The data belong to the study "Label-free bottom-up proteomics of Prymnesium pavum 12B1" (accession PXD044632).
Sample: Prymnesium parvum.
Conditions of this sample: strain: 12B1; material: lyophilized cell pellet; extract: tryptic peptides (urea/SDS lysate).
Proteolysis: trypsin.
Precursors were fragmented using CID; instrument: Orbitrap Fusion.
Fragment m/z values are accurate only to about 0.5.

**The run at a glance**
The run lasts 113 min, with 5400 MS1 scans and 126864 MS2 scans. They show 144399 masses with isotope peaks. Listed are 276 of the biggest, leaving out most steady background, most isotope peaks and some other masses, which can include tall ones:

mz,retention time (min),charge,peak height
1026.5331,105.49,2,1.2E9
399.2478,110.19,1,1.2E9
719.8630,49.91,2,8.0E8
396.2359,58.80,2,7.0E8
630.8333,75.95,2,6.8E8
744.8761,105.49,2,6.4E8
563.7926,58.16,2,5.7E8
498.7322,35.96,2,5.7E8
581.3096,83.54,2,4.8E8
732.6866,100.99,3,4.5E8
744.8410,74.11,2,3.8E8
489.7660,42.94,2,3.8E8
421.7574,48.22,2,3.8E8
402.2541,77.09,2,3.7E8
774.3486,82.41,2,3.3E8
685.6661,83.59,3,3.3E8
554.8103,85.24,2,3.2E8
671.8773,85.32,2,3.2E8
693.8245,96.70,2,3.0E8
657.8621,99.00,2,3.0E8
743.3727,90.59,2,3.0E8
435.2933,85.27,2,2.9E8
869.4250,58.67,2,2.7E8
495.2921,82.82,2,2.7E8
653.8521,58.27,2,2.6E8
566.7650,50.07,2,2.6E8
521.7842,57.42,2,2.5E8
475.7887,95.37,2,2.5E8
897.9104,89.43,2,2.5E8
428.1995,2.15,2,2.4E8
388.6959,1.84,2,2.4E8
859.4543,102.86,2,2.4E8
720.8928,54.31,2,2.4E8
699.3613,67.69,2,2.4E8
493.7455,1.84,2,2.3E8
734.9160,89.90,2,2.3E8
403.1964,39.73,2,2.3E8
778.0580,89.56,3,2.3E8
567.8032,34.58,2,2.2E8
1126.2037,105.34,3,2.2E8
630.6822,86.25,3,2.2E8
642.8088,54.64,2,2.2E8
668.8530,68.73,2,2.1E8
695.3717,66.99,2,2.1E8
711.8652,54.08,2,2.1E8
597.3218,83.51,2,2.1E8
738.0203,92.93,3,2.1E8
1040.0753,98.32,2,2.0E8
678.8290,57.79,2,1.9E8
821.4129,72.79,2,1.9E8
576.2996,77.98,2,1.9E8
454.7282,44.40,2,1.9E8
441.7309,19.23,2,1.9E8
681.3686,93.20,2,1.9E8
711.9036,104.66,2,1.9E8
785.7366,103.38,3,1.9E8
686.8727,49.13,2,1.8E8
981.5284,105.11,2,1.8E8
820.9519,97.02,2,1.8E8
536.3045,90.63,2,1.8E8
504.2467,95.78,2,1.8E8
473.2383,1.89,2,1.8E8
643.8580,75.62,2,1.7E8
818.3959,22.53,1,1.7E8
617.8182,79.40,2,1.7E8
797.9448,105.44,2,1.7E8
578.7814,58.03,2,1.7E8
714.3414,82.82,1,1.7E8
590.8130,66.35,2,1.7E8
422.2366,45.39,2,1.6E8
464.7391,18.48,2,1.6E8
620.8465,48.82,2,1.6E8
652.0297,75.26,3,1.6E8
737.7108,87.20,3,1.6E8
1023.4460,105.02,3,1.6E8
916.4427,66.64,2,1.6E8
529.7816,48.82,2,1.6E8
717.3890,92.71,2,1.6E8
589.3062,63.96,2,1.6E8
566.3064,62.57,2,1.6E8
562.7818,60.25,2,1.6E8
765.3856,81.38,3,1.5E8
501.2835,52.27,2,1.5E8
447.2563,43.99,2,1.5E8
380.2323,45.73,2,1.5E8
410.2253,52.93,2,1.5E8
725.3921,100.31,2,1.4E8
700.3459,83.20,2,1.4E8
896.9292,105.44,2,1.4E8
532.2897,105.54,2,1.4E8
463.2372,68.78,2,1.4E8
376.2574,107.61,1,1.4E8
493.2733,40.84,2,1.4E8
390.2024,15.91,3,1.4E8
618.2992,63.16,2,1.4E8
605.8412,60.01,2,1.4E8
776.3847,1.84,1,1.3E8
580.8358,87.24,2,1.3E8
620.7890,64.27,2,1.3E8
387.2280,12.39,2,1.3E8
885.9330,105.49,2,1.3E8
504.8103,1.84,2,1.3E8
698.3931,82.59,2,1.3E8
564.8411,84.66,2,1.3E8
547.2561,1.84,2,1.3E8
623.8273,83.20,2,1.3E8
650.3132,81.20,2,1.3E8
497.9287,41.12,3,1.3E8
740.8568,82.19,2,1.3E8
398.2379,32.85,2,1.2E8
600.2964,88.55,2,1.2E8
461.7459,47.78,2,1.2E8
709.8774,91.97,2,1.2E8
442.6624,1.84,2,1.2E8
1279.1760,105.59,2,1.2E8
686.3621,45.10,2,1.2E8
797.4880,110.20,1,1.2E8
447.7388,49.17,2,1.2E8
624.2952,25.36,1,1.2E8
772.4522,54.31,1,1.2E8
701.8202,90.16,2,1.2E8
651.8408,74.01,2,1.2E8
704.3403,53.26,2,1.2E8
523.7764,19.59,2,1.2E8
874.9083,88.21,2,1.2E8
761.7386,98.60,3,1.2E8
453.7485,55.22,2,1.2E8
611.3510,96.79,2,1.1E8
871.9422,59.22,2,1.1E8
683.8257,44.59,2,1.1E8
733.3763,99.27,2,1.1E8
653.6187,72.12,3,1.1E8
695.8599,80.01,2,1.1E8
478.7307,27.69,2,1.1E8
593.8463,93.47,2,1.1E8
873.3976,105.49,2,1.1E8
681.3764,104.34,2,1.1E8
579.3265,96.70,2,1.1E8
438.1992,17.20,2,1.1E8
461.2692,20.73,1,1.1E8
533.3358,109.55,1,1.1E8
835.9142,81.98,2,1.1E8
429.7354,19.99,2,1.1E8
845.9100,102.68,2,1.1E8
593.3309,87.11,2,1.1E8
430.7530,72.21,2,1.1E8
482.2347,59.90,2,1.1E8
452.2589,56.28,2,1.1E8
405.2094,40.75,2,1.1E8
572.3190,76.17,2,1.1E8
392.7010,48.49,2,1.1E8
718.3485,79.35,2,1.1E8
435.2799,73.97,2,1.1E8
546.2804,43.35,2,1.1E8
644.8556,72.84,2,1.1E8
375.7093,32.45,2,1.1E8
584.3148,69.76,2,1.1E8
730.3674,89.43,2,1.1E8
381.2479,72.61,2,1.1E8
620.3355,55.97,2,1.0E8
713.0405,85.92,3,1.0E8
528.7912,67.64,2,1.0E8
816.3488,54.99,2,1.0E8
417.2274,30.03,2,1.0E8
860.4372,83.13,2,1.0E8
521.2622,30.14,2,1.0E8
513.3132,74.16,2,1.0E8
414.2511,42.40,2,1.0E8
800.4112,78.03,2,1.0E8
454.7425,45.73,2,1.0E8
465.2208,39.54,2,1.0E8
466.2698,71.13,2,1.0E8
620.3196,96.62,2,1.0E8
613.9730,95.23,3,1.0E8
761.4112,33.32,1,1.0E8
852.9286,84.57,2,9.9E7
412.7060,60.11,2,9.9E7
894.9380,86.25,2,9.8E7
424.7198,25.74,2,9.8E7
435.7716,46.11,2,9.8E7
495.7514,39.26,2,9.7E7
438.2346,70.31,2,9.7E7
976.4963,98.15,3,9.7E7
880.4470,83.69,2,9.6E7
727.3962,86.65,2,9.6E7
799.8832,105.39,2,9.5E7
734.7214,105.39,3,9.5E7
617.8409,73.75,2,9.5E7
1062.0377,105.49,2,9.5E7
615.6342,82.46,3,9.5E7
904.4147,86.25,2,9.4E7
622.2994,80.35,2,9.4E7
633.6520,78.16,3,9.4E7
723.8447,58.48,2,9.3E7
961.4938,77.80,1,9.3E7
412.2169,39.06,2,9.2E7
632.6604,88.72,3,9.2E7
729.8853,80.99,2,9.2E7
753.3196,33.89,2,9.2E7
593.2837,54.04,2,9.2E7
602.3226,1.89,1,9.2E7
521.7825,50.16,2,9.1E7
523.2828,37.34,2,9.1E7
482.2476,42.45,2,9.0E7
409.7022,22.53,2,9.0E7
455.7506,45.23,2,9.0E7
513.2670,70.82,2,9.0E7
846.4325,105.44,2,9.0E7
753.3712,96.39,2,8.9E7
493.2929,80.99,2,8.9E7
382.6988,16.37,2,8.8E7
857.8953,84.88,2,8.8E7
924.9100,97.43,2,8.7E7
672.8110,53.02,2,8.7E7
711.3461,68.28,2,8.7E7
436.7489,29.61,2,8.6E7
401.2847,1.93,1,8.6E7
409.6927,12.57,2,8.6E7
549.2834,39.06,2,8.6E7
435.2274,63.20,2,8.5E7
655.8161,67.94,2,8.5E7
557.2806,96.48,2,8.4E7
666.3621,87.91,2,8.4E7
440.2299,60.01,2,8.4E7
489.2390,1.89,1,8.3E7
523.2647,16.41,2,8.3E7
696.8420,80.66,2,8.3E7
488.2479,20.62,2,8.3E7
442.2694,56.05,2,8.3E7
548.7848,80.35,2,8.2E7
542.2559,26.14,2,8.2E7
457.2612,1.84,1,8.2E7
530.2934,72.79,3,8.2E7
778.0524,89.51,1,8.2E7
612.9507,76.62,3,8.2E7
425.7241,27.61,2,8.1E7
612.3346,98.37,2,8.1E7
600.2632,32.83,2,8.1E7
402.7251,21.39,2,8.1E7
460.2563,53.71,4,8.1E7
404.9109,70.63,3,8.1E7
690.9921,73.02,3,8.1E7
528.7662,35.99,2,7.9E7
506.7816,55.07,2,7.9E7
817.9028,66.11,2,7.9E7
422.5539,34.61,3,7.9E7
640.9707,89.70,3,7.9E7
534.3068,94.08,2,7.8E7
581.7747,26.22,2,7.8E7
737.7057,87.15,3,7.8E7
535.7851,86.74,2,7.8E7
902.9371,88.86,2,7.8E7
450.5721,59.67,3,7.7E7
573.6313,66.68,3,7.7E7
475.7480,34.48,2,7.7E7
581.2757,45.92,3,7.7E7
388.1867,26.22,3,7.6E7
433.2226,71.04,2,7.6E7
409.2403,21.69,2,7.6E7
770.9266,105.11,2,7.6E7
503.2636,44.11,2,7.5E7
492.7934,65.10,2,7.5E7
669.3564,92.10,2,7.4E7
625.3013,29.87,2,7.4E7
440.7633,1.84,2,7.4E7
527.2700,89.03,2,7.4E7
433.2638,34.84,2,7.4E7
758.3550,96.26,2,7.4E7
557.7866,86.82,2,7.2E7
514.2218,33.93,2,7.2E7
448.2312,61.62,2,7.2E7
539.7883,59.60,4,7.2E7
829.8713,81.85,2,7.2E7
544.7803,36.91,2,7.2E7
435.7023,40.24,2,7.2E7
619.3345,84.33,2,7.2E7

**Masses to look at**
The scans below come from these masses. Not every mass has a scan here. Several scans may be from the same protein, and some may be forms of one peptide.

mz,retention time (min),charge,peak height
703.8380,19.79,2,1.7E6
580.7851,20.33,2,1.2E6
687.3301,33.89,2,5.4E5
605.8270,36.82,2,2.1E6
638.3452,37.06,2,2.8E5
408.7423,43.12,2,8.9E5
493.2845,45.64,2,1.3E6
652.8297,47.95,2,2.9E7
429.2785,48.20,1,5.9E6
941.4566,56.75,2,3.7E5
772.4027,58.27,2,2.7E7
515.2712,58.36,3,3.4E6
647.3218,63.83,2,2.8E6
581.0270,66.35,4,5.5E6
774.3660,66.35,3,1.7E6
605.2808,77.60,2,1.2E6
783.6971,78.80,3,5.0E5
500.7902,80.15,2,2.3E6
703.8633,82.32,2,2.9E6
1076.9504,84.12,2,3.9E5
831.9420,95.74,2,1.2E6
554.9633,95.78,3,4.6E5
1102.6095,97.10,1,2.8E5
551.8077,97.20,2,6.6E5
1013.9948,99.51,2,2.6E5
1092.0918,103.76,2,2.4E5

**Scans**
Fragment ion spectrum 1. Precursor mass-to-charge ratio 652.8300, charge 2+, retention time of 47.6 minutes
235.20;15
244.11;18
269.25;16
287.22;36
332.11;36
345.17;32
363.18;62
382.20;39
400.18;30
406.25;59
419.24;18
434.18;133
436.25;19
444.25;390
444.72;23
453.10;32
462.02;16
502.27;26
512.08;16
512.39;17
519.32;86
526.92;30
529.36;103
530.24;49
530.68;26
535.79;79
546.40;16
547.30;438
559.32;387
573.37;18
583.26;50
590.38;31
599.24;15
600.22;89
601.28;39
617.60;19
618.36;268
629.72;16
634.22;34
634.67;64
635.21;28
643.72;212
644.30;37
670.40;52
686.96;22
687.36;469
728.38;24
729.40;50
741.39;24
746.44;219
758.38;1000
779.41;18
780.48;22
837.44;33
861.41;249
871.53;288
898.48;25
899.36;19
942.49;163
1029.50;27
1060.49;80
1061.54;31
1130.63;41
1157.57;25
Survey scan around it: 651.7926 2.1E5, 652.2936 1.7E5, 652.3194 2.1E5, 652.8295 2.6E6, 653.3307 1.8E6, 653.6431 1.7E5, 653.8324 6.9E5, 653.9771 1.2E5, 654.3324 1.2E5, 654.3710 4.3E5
Peak labels: no assignments
Peptide candidates: no reliable match

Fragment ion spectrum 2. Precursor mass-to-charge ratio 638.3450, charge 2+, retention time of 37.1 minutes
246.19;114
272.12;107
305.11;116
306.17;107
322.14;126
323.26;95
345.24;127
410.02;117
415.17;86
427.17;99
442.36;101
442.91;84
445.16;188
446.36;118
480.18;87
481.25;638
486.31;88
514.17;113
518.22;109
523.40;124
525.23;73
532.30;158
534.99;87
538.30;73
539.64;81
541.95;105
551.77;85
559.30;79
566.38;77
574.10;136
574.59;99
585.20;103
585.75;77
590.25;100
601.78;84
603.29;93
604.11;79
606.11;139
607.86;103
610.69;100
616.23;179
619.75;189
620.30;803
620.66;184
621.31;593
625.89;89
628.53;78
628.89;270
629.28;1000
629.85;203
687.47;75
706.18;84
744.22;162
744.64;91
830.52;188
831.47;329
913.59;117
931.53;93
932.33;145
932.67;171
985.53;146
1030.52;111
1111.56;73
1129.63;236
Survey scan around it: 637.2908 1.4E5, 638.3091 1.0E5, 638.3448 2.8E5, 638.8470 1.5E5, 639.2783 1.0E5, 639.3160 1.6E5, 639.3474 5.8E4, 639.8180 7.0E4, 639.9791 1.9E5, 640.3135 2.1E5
Peak labels:
246.19  y2+
345.24  y3+
427.17  b5-H2O+
445.16  b5+
514.17  b6-H2O+
532.30  b6+
559.30  y5+
566.38  y11++
629.28  parent-H2O++
687.47  y6+
744.64  y7+
830.52  b9+
831.47  y8+
913.59  b10-H2O+
931.53  b10+
932.67  y9+
1030.52  b11+
1111.56  b12-H2O+
1129.63  b12+
Peptide candidates: {"GSAQTSGQLTVVK": 0.99}
Source protein: GPS domain-containing protein (AB1Y20_008469, A0AB34IT39)

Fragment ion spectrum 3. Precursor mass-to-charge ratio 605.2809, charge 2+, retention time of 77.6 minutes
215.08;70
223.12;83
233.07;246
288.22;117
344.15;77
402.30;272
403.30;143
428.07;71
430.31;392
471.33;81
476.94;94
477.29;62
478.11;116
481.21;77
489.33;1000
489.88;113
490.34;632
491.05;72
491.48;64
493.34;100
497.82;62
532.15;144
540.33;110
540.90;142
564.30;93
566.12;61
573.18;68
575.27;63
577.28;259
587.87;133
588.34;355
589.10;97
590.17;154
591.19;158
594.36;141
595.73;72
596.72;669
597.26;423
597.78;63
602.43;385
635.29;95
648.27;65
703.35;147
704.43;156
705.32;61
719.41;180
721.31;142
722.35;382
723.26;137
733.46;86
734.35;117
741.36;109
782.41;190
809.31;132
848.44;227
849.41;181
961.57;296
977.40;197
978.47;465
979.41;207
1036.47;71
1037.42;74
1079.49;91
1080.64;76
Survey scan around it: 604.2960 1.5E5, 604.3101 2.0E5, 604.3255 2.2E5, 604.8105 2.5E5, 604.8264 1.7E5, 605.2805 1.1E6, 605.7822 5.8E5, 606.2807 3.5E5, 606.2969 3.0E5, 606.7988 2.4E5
Peak labels:
215.08  b2-H2O+
233.07  b2+
288.22  y2+
344.15  b3-H2O+
402.30  y3+
471.33  y4-H2O+
477.29  b4+
489.33  y4+
590.17  b5-H2O+
596.72  parent-H2O++
597.26  parent-NH3++
602.43  y5+
703.35  b6-H2O+
721.31  b6+
733.46  y6+
848.44  y7+
977.40  y8+
Peptide candidates: {"MTEDMLSNLR": 0.99}
Source protein: L-threonine 3-dehydrogenase, mitochondrial (AB1Y20_014055, A0AB34IFW9)

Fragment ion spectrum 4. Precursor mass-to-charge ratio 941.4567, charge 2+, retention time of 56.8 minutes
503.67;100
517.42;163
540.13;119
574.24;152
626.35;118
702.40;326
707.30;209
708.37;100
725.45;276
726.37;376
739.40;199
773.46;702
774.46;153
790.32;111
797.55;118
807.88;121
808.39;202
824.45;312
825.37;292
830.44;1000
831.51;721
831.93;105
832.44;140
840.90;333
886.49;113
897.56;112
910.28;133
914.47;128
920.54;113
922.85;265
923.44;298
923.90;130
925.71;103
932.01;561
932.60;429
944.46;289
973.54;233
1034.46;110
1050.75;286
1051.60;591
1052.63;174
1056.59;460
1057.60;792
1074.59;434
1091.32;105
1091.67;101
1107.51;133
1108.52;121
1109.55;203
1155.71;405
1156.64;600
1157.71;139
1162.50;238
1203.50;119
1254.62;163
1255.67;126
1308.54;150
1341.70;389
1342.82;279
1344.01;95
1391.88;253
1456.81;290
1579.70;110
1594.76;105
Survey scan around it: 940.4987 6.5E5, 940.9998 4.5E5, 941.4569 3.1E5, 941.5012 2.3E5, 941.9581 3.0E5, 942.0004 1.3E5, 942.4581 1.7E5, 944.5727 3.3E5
Peak labels:
574.24  y5+
702.40  y6+
773.46  y7+
774.46  y7+ iso1
790.32  b9-H2O+ or y15++
808.39  b9+
886.49  y8+
932.01  parent-H2O++
973.54  y9+
1074.59  y10+
1109.55  b12+
1162.50  b13-H2O+
1203.50  y11+
1308.54  b14+
1391.88  y13+
1579.70  y15+
1594.76  b17+
Peptide candidates: {"SAGSSTSTETSLAQANTLR": 0.99}
Source protein: Proteasome activator complex subunit 4 C-terminal domain-containing protein (AB1Y20_019861, A0AB34JT07)

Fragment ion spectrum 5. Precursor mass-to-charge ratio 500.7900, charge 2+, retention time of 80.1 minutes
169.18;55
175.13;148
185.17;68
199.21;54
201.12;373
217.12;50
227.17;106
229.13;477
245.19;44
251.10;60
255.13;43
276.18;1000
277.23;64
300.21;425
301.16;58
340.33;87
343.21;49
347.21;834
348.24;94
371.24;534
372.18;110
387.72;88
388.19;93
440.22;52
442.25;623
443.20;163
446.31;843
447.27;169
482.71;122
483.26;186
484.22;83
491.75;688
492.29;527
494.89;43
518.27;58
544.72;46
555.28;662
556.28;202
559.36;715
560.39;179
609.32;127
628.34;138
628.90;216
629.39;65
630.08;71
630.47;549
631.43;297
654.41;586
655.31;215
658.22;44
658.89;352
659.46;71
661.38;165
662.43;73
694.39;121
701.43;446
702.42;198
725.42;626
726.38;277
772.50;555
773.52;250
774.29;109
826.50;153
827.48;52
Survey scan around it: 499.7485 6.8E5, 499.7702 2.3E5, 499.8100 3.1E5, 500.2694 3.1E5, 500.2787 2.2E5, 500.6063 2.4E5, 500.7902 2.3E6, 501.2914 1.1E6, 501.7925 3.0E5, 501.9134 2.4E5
Peak labels:
175.13  y1+
201.12  a2+
229.13  b2+
276.18  y2+
300.21  b3+
343.21  a4+
347.21  y3+
371.24  b4+
372.18  b4+ iso1
442.25  b5+
443.20  b5+ iso1
446.31  y4+
447.27  y4+ iso1
491.75  parent-H2O++
555.28  b6+
556.28  b6+ iso1
559.36  y5+
560.39  y5+ iso1
630.47  y6+
631.43  y6+ iso1
654.41  b7+
655.31  b7+ iso1
701.43  y7+
702.42  y7+ iso1
725.42  b8+
726.38  b8+ iso1
772.50  y8+
773.52  y8+ iso1
826.50  b9+
827.48  b9+ iso1
Peptide candidates: {"DLAAALVATR": 0.99}
Source protein: SET domain-containing protein (AB1Y20_018662, A0AB34JSF1)

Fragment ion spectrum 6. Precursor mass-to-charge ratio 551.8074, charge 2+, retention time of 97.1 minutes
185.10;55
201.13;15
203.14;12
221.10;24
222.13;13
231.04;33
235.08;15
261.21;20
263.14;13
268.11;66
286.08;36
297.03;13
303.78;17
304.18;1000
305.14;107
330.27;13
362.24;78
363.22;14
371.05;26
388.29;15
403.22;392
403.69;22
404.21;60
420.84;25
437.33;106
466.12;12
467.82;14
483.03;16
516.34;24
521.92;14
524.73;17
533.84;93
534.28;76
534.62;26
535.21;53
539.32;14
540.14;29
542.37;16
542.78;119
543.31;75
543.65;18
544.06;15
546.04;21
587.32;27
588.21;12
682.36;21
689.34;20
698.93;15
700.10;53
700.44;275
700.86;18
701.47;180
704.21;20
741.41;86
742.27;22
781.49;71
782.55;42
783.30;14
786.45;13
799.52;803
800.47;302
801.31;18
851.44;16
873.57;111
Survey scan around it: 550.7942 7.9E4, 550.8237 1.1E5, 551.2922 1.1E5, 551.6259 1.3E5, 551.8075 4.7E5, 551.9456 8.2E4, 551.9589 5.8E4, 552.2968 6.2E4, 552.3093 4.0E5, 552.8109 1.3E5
Peak labels:
261.21  b2+
286.08  y3-H2O+
304.18  y3+
362.24  b3+
363.22  b3+ iso1
403.22  y4+
516.34  y5+
542.78  parent-H2O++
587.32  b5+
588.21  b5+ iso1
682.36  b6-H2O+
700.44  b6+
741.41  y7+
742.27  y7+ iso1
781.49  b7-H2O+
799.52  b7+
800.47  b7+ iso1
Peptide candidates: {"LFTPQLVPST": 0.99}
Source protein: SET domain-containing protein (AB1Y20_018662, A0AB34JSF1)

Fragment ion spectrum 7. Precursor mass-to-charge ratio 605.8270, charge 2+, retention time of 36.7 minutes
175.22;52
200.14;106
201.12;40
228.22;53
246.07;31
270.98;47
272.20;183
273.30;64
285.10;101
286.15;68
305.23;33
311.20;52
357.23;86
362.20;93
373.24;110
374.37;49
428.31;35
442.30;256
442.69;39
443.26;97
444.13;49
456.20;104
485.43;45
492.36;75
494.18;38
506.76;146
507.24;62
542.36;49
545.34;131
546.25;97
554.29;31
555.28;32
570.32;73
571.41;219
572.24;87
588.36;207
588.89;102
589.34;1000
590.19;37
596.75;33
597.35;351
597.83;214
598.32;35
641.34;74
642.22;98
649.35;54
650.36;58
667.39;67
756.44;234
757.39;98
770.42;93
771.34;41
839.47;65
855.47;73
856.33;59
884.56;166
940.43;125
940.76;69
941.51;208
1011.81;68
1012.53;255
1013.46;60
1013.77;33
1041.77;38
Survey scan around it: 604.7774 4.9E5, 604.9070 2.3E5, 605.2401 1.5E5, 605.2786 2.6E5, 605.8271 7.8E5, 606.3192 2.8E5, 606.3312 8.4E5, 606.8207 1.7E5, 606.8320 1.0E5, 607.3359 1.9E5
Peak labels:
175.22  y1+
200.14  b2+
272.20  y2+
311.20  b4-NH3+
373.24  y3+
442.30  y8++
545.34  y5+
570.32  y11++
641.34  y6-NH3+
649.35  b7-NH3+
940.43  y9+
Peptide candidates: {"AQAGPQITATPR": 0.99}
Source protein: SET domain-containing protein (AB1Y20_018662, A0AB34JSF1)

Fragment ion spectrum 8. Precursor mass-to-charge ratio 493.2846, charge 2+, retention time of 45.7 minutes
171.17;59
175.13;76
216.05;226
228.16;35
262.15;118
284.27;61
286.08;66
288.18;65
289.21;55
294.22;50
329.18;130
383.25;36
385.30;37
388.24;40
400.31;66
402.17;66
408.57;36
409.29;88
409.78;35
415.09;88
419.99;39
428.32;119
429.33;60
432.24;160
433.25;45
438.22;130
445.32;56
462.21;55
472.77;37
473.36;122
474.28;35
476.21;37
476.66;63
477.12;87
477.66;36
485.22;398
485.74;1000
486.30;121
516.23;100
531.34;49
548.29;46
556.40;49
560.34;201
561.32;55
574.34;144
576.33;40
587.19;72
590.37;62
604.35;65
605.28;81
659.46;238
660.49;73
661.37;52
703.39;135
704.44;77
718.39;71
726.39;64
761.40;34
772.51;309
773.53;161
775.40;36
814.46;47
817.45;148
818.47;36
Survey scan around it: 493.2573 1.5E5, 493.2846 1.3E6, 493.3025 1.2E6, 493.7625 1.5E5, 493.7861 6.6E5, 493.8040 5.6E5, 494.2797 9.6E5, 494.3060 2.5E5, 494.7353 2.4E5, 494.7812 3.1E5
Peak labels: no assignments
Peptide candidates: unknown

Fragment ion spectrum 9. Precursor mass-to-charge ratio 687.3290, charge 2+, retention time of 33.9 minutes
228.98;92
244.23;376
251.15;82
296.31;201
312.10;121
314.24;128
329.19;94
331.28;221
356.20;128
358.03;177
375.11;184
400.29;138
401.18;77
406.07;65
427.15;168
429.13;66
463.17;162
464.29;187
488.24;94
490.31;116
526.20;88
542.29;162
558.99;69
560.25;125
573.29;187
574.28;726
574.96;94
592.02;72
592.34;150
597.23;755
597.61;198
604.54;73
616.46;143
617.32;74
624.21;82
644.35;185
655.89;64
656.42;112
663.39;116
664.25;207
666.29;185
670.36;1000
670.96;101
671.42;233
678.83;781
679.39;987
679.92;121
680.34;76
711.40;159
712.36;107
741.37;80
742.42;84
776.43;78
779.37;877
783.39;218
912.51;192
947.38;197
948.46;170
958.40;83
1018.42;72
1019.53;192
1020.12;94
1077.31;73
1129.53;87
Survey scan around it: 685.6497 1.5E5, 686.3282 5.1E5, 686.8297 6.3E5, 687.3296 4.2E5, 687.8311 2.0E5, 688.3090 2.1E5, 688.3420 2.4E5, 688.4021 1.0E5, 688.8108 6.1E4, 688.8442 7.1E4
Peak labels:
356.20  b5+
406.07  y3+
427.15  b6+
463.17  y4+
574.28  y5-H2O+
592.34  y5+
616.46  y14++
663.39  y6+
711.40  b10+
776.43  y7+
947.38  y10+
1018.42  y11+
Peptide candidates: {"AAAAAAGGGLAEGC(cam)AR": 0.99}
Source protein: K Homology domain-containing protein (AB1Y20_007481, A0AB34IXY8)

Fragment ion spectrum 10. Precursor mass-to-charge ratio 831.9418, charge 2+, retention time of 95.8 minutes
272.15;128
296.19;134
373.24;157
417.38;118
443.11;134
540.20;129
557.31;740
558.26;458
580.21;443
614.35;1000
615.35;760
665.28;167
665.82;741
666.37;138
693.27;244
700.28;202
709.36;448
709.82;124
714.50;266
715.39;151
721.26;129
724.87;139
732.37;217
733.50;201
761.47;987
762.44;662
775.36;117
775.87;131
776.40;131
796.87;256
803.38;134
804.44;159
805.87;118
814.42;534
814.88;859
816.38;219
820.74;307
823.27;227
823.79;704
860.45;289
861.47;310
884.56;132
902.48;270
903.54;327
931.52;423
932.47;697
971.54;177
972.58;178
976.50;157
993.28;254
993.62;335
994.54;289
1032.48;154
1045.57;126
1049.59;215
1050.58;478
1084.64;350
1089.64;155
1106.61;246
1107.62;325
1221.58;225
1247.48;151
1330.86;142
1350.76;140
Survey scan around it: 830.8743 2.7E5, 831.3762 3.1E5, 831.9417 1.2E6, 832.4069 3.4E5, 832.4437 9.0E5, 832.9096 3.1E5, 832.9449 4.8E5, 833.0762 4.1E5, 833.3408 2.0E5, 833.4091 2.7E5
Peak labels:
272.15  y2+
373.24  y3+
540.20  y5-NH3+
557.31  y5+
614.35  y6+
665.82  y13++
709.36  y14++
732.37  b7+
761.47  y7+
803.38  b8+
823.79  parent-NH3++
860.45  y8+
884.56  b9-H2O+
902.48  b9+
931.52  y9+
1049.59  b10+
1106.61  b11+
Peptide candidates: {"VFSPSTIAVFGPSTPR": 0.99}
Source protein: L-threonine 3-dehydrogenase, mitochondrial (AB1Y20_014055, A0AB34IFW9)

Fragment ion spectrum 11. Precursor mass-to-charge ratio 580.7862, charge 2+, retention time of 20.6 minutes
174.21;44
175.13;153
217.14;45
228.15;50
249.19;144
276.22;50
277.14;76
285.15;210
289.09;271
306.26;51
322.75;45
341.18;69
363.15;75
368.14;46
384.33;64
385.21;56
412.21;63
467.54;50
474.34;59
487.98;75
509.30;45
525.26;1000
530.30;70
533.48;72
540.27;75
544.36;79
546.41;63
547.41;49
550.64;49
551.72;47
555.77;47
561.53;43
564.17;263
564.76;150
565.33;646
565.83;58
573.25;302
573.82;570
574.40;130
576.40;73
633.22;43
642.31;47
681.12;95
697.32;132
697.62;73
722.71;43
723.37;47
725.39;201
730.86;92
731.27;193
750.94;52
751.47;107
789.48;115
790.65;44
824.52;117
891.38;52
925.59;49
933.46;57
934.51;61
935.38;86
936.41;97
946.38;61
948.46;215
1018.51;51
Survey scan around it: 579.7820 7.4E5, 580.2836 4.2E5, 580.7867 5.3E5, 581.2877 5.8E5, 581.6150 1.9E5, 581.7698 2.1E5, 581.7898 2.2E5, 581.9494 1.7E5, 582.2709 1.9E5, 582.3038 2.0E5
Peak labels: no assignments
Peptide candidates: no reliable match

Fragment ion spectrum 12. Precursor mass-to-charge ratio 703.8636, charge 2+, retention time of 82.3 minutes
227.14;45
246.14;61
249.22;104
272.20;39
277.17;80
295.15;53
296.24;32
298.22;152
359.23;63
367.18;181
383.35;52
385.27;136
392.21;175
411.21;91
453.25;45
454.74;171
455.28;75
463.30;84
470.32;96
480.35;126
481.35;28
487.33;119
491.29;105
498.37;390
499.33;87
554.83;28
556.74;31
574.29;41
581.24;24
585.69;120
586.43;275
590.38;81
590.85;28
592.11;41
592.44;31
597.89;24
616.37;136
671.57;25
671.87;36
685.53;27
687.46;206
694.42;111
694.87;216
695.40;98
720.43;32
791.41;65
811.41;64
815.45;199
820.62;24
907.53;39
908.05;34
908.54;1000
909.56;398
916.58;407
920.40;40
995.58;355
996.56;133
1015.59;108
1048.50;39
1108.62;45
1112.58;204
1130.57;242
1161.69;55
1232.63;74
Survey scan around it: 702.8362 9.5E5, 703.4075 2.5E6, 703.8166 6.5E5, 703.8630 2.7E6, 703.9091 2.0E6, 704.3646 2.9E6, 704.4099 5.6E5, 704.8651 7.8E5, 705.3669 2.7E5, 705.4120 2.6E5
Peak labels:
246.14  y2+
249.22  a2+
277.17  b2+
359.23  y3+
392.21  b3+
463.30  a4+
470.32  y4-NH3+
487.33  y4+
491.29  b4+
574.29  b5-H2O+
592.44  b5+
616.37  y5+
687.46  y6+
694.87  parent-H2O++
720.43  b6+
791.41  b7+
815.45  y7+
916.58  y8+
920.40  b8+
1015.59  y9+
1048.50  b9+
1112.58  y10-H2O+
1130.57  y10+
1161.69  b10+
1232.63  b11+
Peptide candidates: {"YLDVTQAEQLAR": 0.99}
Source protein: L-threonine 3-dehydrogenase, mitochondrial (AB1Y20_014055, A0AB34IFW9)

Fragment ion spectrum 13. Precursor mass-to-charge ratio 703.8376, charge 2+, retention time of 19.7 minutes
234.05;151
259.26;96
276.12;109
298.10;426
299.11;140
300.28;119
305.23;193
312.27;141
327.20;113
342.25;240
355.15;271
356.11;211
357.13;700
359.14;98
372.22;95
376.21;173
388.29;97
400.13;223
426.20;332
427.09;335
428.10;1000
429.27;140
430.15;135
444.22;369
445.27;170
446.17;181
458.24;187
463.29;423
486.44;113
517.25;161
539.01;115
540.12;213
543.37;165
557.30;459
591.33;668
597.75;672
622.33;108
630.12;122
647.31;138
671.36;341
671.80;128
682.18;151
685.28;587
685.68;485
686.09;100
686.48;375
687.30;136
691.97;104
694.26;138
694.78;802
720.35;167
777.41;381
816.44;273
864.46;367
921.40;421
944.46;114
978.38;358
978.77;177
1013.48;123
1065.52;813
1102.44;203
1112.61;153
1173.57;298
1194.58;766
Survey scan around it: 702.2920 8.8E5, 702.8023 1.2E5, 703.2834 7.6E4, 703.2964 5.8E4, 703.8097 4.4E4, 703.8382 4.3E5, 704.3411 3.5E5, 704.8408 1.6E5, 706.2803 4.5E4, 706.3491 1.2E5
Peak labels:
234.05  y2+
305.23  y3+
342.25  b3+
376.21  y4+
429.27  b4+
458.24  a5+
463.29  y5+
486.44  b5+
543.37  b6+
591.33  y7+
597.75  y14++
647.31  y15++
694.78  parent-H2O++
720.35  y8+
777.41  y9+
816.44  b9+
864.46  y10+
921.40  y11+
944.46  b11+
978.38  y12+
1013.48  b12-H2O+
1065.52  y13+
1102.44  b13+
1173.57  b14+
1194.58  y14+
Peptide candidates: {"LVESGGSGEGASAASK": 0.99}
Source protein: Mind bomb SH3 repeat domain-containing protein (AB1Y20_014274, A0AB34IEQ3)

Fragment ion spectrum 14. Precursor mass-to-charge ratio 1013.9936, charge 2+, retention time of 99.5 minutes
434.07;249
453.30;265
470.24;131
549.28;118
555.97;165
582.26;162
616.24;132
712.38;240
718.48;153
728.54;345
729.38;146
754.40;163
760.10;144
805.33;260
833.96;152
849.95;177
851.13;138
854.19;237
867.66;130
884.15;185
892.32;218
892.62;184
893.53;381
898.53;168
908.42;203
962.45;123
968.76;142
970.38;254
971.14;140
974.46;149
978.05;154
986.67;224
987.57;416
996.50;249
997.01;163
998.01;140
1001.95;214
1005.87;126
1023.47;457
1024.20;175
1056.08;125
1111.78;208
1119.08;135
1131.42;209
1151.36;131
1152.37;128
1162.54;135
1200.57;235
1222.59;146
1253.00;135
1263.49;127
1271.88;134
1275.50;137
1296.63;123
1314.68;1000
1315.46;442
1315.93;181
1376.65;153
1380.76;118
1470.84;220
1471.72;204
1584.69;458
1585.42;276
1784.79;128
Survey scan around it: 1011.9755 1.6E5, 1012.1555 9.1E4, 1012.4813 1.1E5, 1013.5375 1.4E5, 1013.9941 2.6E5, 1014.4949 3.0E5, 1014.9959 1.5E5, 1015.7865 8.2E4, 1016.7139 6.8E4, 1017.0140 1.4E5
Peak labels:
434.07  y3+
718.48  y6+
805.33  y7+
892.32  y8+
987.57  b9-NH3+
1023.47  y9+
1151.36  y10+
1222.59  b11+
1296.63  y11-H2O+
1314.68  y11+
1470.84  y13+
1471.72  y13+ iso1
1584.69  y14+
1784.79  y16+
Peptide candidates: {"IESINGVYQMSSGNLWTK": 0.99}
Source protein: Mind bomb SH3 repeat domain-containing protein (AB1Y20_014274, A0AB34IEQ3)

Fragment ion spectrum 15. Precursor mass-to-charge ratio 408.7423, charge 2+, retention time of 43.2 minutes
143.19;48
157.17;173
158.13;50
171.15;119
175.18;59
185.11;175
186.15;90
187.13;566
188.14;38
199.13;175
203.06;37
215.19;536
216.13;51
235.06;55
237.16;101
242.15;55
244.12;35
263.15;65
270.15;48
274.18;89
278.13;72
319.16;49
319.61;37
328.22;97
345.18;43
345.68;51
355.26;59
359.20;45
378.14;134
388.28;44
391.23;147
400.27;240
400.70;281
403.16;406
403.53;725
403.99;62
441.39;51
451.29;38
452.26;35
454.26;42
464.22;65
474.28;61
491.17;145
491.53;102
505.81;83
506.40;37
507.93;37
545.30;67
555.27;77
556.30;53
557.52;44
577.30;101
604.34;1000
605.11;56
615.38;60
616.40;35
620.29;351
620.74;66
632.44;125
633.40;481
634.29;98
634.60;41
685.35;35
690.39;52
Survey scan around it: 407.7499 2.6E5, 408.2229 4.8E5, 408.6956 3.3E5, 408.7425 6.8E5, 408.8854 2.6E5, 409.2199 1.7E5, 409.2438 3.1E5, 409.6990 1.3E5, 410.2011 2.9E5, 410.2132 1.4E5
Peak labels: no assignments
Peptide candidates: no peptide assigned

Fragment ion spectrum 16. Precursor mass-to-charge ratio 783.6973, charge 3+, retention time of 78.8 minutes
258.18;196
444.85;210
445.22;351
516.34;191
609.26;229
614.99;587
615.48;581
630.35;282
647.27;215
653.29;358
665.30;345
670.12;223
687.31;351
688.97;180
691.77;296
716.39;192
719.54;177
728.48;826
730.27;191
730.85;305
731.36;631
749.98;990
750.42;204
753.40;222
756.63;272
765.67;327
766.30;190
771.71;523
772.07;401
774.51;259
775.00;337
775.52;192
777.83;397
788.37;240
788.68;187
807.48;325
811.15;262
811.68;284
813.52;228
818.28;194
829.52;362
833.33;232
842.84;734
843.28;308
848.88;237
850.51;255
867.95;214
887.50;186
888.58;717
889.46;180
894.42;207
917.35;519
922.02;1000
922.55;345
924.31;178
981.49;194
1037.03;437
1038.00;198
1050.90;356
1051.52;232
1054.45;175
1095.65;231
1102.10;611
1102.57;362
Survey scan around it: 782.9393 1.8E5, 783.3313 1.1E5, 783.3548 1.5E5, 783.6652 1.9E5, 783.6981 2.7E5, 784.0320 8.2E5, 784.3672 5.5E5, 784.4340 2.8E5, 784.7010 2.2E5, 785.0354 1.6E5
Peak labels:
258.18  y2-NH3+
444.85  y8++
445.22  y4+
516.34  y5+
615.48  y6+
647.27  b6-H2O+
665.30  b6+
728.48  y7+
731.36  b13++
749.98  y13++
777.83  parent-H2O+++
807.48  y14++
811.68  b14++
833.33  b8-H2O+
842.84  y15++
867.95  b15++
888.58  y8+
889.46  y8+ iso1
917.35  b16++
922.02  y17++
981.49  b18++
1037.03  y19++
1102.10  b20++
Peptide candidates: {"(fo)-TFDDGTADRPYGHC(cam)IVAGIQK": 0.70}
Source protein: 60S ribosomal protein L27 (AB1Y20_004269, A0AB34J9C9), if the peptide is right

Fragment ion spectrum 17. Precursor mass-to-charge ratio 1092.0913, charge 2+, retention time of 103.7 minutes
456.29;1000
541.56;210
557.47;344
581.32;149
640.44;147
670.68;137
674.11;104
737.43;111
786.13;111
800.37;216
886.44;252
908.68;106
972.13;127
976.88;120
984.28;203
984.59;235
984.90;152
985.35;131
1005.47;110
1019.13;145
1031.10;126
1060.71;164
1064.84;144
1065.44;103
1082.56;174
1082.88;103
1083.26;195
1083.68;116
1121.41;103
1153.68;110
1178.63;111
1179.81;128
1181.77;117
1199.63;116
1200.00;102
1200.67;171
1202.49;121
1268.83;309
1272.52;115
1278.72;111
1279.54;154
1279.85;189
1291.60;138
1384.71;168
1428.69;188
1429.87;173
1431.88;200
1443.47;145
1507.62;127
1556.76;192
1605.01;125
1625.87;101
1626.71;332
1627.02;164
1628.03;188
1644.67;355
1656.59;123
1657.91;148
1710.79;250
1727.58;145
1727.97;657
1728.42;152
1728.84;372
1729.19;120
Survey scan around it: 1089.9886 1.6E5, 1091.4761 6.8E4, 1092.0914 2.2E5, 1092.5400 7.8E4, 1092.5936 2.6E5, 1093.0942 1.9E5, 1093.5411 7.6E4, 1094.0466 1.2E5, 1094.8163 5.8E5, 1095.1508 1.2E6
Peak labels:
456.29  y4+
557.47  y5+
737.43  b8-H2O+
984.59  y9+
1082.56  b11-H2O+
1083.26  parent-H2O++
1181.77  b12-H2O+
1199.63  b12+
1268.83  y12+
1384.71  b14+
1428.69  y13+
1429.87  y13+ iso1
1556.76  y15+
1626.71  b16+
1657.91  y16+
1710.79  b17-NH3+
1727.97  b17+
Peptide candidates: {"SVILLTGAC(cam)GQVGQELTPALR": 0.99}
Source protein: L-threonine 3-dehydrogenase, mitochondrial (AB1Y20_014055, A0AB34IFW9)

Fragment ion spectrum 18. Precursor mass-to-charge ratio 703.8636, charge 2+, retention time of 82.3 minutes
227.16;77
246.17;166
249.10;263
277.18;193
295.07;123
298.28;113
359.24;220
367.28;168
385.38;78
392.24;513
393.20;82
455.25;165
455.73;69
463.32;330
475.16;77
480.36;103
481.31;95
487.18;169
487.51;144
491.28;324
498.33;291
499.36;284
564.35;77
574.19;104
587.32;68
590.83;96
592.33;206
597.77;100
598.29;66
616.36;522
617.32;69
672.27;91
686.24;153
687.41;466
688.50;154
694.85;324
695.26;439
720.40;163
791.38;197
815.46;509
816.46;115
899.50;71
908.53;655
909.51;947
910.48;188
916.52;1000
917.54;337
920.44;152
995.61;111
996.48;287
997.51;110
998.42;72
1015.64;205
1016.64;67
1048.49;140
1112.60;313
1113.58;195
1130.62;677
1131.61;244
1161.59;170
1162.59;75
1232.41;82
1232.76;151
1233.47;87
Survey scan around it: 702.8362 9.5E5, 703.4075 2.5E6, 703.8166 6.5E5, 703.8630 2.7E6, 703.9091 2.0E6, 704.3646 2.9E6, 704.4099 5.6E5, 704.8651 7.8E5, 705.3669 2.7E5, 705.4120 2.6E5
Same precursor as scan 12 and at about the same time. Shared peaks include that scan's y3+, y4+, y5+, y6+, y7+, y8+, y9+ and y10+.
Peak labels:
246.17  y2+
249.10  a2+
277.18  b2+
359.24  y3+
392.24  b3+
393.20  b3+ iso1
463.32  a4+
487.18  y4+
491.28  b4+
564.35  a5+
592.33  b5+
598.29  y5-H2O+
616.36  y5+
617.32  y5+ iso1
687.41  y6+
688.50  y6+ iso1
695.26  parent-H2O++
720.40  b6+
791.38  b7+
815.46  y7+
816.46  y7+ iso1
899.50  y8-NH3+
916.52  y8+
917.54  y8+ iso1
920.44  b8+
1015.64  y9+
1016.64  y9+ iso1
1048.49  b9+
1130.62  y10+
1131.61  y10+ iso1
1161.59  b10+
1162.59  b10+ iso1
1232.76  b11+
Peptide candidates: {"YLDVTQAEQLAR": 0.99}
Source protein: L-threonine 3-dehydrogenase, mitochondrial (AB1Y20_014055, A0AB34IFW9)

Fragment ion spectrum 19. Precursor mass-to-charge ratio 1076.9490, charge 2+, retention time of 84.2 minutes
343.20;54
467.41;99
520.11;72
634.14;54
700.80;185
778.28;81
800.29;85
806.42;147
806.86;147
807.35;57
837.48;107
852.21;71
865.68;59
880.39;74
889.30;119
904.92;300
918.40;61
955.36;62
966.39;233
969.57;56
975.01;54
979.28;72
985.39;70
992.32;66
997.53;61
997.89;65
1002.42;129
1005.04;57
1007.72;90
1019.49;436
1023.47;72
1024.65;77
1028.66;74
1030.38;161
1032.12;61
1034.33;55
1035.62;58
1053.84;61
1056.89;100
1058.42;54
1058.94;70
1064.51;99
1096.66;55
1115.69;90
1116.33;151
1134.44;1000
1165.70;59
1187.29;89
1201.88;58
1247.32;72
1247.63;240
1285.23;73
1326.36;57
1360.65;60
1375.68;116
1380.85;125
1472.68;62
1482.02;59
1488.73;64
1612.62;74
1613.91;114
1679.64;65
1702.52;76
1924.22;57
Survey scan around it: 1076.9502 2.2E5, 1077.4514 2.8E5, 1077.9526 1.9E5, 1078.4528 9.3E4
Peak labels:
343.20  y3-H2O+
634.14  y6+
778.28  b6+
806.42  y8+
889.30  b7-NH3+
966.39  y9+
1002.42  b8-NH3+
1019.49  b8+
1116.33  b9+ or y11-H2O+
1134.44  y11+
1187.29  b10+
1247.63  y12+
1375.68  y13+
1488.73  y14+
Peptide candidates: {"DFNQC(cam)LQLPAC(cam)GDGTDEGR": 0.99}
Source protein: SET domain-containing protein (AB1Y20_018662, A0AB34JSF1)

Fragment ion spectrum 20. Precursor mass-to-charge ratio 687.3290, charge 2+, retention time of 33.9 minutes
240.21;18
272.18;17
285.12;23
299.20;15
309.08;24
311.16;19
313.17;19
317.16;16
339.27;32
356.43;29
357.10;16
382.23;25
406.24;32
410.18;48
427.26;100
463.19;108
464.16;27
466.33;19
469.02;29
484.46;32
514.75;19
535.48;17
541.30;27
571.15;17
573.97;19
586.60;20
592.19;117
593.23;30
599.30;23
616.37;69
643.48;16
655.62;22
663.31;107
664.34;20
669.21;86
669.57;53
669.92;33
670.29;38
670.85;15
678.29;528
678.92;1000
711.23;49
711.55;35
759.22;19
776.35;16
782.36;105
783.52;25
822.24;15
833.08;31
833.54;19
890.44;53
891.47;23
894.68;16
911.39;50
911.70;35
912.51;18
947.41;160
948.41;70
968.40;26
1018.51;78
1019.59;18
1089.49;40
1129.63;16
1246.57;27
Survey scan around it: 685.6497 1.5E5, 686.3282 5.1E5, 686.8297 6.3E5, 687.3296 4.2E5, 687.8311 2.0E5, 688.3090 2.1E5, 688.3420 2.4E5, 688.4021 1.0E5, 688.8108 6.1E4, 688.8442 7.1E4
The same precursor as scan 9 and at about the same time. The peaks in common include scan 9's y3+, y4+, y5+, y6+, y7+, y10+, y11+ and y14++.
Peak labels:
285.12  b4+
406.24  y3+
410.18  b6-NH3+
427.26  b6+
463.19  y4+
464.16  y4+ iso1
541.30  b8+
592.19  y5+
593.23  y5+ iso1
616.37  y14++
663.31  y6+
664.34  y6+ iso1
678.29  parent-H2O++
776.35  y7+
782.36  b11+
783.52  b11+ iso1
890.44  y9+
891.47  y9+ iso1
911.39  b12+
947.41  y10+
948.41  y10+ iso1
968.40  b13+
1018.51  y11+
1019.59  y11+ iso1
1089.49  y12+
Peptide candidates: {"AAAAAAGGGLAEGC(cam)AR": 0.99}
Source protein: K Homology domain-containing protein (AB1Y20_007481, A0AB34IXY8)

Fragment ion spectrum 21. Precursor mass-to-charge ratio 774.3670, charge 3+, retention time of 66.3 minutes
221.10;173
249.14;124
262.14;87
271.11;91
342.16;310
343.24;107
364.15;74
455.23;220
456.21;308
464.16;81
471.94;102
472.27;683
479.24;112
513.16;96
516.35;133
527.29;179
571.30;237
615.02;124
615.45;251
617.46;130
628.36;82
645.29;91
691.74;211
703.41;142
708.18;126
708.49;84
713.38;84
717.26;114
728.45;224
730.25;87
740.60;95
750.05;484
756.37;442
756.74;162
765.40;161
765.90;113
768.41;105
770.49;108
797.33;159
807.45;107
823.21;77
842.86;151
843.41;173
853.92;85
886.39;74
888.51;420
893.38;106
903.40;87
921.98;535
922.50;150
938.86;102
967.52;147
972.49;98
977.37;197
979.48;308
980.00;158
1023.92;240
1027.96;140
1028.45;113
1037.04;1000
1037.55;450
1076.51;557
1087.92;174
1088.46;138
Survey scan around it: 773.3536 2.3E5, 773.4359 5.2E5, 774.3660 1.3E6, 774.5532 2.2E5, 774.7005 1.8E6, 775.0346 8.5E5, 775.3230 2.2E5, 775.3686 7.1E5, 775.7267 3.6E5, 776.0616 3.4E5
Peak labels:
221.10  a2+
249.14  b2+
364.15  b3+
479.24  b4+
516.35  y5+
615.45  y6+
708.49  b13-H2O++ or b7+
717.26  b13++
728.45  y7+
750.05  y13++
768.41  parent-H2O+++
797.33  b14++
807.45  y14++
823.21  b8+
853.92  b15++
888.51  y8+
903.40  b16++
921.98  y17++
938.86  b17++
967.52  b18++
979.48  b9+ or y18++
1023.92  b19++
1037.04  y19++
1076.51  b10+
Peptide candidates: {"TFDDGTADRPYGHC(cam)IVAGIQK": 0.99}
Source protein: 60S ribosomal protein L27 (AB1Y20_004269, A0AB34J9C9)

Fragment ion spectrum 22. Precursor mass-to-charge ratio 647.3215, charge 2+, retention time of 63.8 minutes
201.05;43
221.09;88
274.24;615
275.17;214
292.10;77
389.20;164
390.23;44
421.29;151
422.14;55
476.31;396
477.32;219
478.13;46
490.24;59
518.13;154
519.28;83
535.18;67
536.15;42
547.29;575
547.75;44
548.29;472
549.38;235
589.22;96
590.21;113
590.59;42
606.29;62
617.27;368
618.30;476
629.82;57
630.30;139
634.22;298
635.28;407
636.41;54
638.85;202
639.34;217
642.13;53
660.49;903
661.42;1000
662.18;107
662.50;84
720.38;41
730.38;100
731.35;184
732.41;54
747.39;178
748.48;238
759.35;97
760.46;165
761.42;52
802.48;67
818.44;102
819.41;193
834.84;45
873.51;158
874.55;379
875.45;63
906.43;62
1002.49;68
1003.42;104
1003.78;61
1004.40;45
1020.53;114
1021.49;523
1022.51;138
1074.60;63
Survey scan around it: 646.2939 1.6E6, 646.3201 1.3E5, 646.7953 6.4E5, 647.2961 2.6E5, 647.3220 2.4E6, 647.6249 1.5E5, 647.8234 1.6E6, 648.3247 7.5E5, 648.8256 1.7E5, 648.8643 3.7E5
Peak labels:
221.09  b2+
274.24  y2+
292.10  b3+
389.20  y3+
390.23  y3+ iso1
421.29  b4+
422.14  b4+ iso1
476.31  y4+
518.13  b5-NH3+
535.18  b5+
547.29  y5+
606.29  a6+
617.27  b6-NH3+
634.22  b6+
660.49  y6+
730.38  b7-NH3+
747.39  b7+
759.35  y7+
818.44  b8+
873.51  y8+
1003.42  b10-NH3+
1020.53  b10+
Peptide candidates: {"YGAENVIASDVR": 0.99}
Source protein: L-threonine 3-dehydrogenase, mitochondrial (AB1Y20_014055, A0AB34IFW9)

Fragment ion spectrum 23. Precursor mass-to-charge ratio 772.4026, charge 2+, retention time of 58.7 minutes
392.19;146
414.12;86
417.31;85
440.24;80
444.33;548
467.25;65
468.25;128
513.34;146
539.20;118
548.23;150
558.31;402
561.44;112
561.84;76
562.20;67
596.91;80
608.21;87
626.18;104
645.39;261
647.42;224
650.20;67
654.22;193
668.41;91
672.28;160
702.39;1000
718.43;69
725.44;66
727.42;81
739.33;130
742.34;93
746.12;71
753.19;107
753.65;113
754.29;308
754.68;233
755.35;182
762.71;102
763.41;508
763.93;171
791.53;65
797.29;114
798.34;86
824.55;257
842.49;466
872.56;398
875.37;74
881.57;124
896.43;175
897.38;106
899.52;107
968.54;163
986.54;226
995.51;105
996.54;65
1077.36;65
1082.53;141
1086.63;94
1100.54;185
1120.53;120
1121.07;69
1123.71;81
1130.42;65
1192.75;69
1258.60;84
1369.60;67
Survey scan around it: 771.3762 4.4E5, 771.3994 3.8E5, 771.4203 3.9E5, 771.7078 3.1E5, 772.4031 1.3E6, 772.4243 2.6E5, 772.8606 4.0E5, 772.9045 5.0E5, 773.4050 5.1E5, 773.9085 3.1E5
Peak labels:
440.24  b5-H2O+
444.33  y4+
558.31  y5+
645.39  y6+
672.28  b7+
702.39  y7+
763.41  parent-H2O++
824.55  b9-H2O+
842.49  b9+
872.56  y9+
881.57  b10-H2O+
899.52  b10+
968.54  b11-H2O+
986.54  b11+
1082.53  b12-H2O+
1086.63  y11+
1100.54  b12+
1258.60  y13+
1369.60  b15+
Peptide candidates: {"SVVTADVVAGSNPTAR": 0.99}
Source protein: 60S ribosomal protein L27 (AB1Y20_004269, A0AB34J9C9)

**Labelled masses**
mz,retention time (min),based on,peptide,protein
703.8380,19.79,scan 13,LVESGGSGEGASAASK,Mind bomb SH3 repeat domain-containing protein (A0AB34IEQ3)
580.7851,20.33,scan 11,unknown,-
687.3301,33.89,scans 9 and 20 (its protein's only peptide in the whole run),AAAAAAGGGLAEGC(cam)AR,K Homology domain-containing protein (A0AB34IXY8) (rests on one peptide)
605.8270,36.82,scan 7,AQAGPQITATPR,SET domain-containing protein (A0AB34JSF1)
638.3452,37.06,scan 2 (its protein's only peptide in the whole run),GSAQTSGQLTVVK,GPS domain-containing protein (A0AB34IT39) (rests on one peptide)
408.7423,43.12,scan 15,unknown,-
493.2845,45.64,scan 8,unknown,-
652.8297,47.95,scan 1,unknown,-
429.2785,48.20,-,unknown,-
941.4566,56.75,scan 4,SAGSSTSTETSLAQANTLR,Proteasome activator complex subunit 4 C-terminal domain-containing protein (A0AB34JT07)
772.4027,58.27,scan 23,SVVTADVVAGSNPTAR,60S ribosomal protein L27 (A0AB34J9C9)
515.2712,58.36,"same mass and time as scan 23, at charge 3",SVVTADVVAGSNPTAR,60S ribosomal protein L27 (A0AB34J9C9)
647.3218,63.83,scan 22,YGAENVIASDVR,"L-threonine 3-dehydrogenase, mitochondrial (A0AB34IFW9)"
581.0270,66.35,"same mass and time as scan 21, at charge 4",TFDDGTADRPYGHC(cam)IVAGIQK,60S ribosomal protein L27 (A0AB34J9C9)
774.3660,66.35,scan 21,TFDDGTADRPYGHC(cam)IVAGIQK,60S ribosomal protein L27 (A0AB34J9C9)
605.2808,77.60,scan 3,MTEDMLSNLR,"L-threonine 3-dehydrogenase, mitochondrial (A0AB34IFW9)"
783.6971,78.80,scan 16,(fo)-TFDDGTADRPYGHC(cam)IVAGIQK (uncertain),"60S ribosomal protein L27 (A0AB34J9C9), if the peptide is right"
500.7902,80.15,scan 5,DLAAALVATR,SET domain-containing protein (A0AB34JSF1)
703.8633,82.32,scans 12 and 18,YLDVTQAEQLAR,"L-threonine 3-dehydrogenase, mitochondrial (A0AB34IFW9)"
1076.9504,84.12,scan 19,DFNQC(cam)LQLPAC(cam)GDGTDEGR,SET domain-containing protein (A0AB34JSF1)
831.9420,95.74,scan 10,VFSPSTIAVFGPSTPR,"L-threonine 3-dehydrogenase, mitochondrial (A0AB34IFW9)"
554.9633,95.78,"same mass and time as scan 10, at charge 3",VFSPSTIAVFGPSTPR,"L-threonine 3-dehydrogenase, mitochondrial (A0AB34IFW9)"
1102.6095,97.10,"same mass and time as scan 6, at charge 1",LFTPQLVPST,SET domain-containing protein (A0AB34JSF1)
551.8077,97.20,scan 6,LFTPQLVPST,SET domain-containing protein (A0AB34JSF1)
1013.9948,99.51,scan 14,IESINGVYQMSSGNLWTK,Mind bomb SH3 repeat domain-containing protein (A0AB34IEQ3)
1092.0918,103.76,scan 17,SVILLTGAC(cam)GQVGQELTPALR,"L-threonine 3-dehydrogenase, mitochondrial (A0AB34IFW9)"

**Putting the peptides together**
- Scans 3, 10, 12, 17, 18 and 22: 5 peptides of L-threonine 3-dehydrogenase, mitochondrial (AB1Y20_014055, A0AB34IFW9). These scans cover residues 16-36, 39-50, 64-75, 125-140 and 314-323 of its 358 residues.
- Scans 5, 6, 7 and 19: 4 peptides of SET domain-containing protein (AB1Y20_018662, A0AB34JSF1). These scans cover residues 73-84, 328-346, 376-385 and 428-437 of its 437 residues.
- Scans 13 and 14: 2 peptides of Mind bomb SH3 repeat domain-containing protein (AB1Y20_014274, A0AB34IEQ3). These scans cover residues 93-110 and 398-413 of its 784 residues.
- Scans 21 and 23: 2 peptides of 60S ribosomal protein L27 (AB1Y20_004269, A0AB34J9C9). These scans cover residues 35-55 and 100-115 of its 148 residues. Scan 16 may belong here too.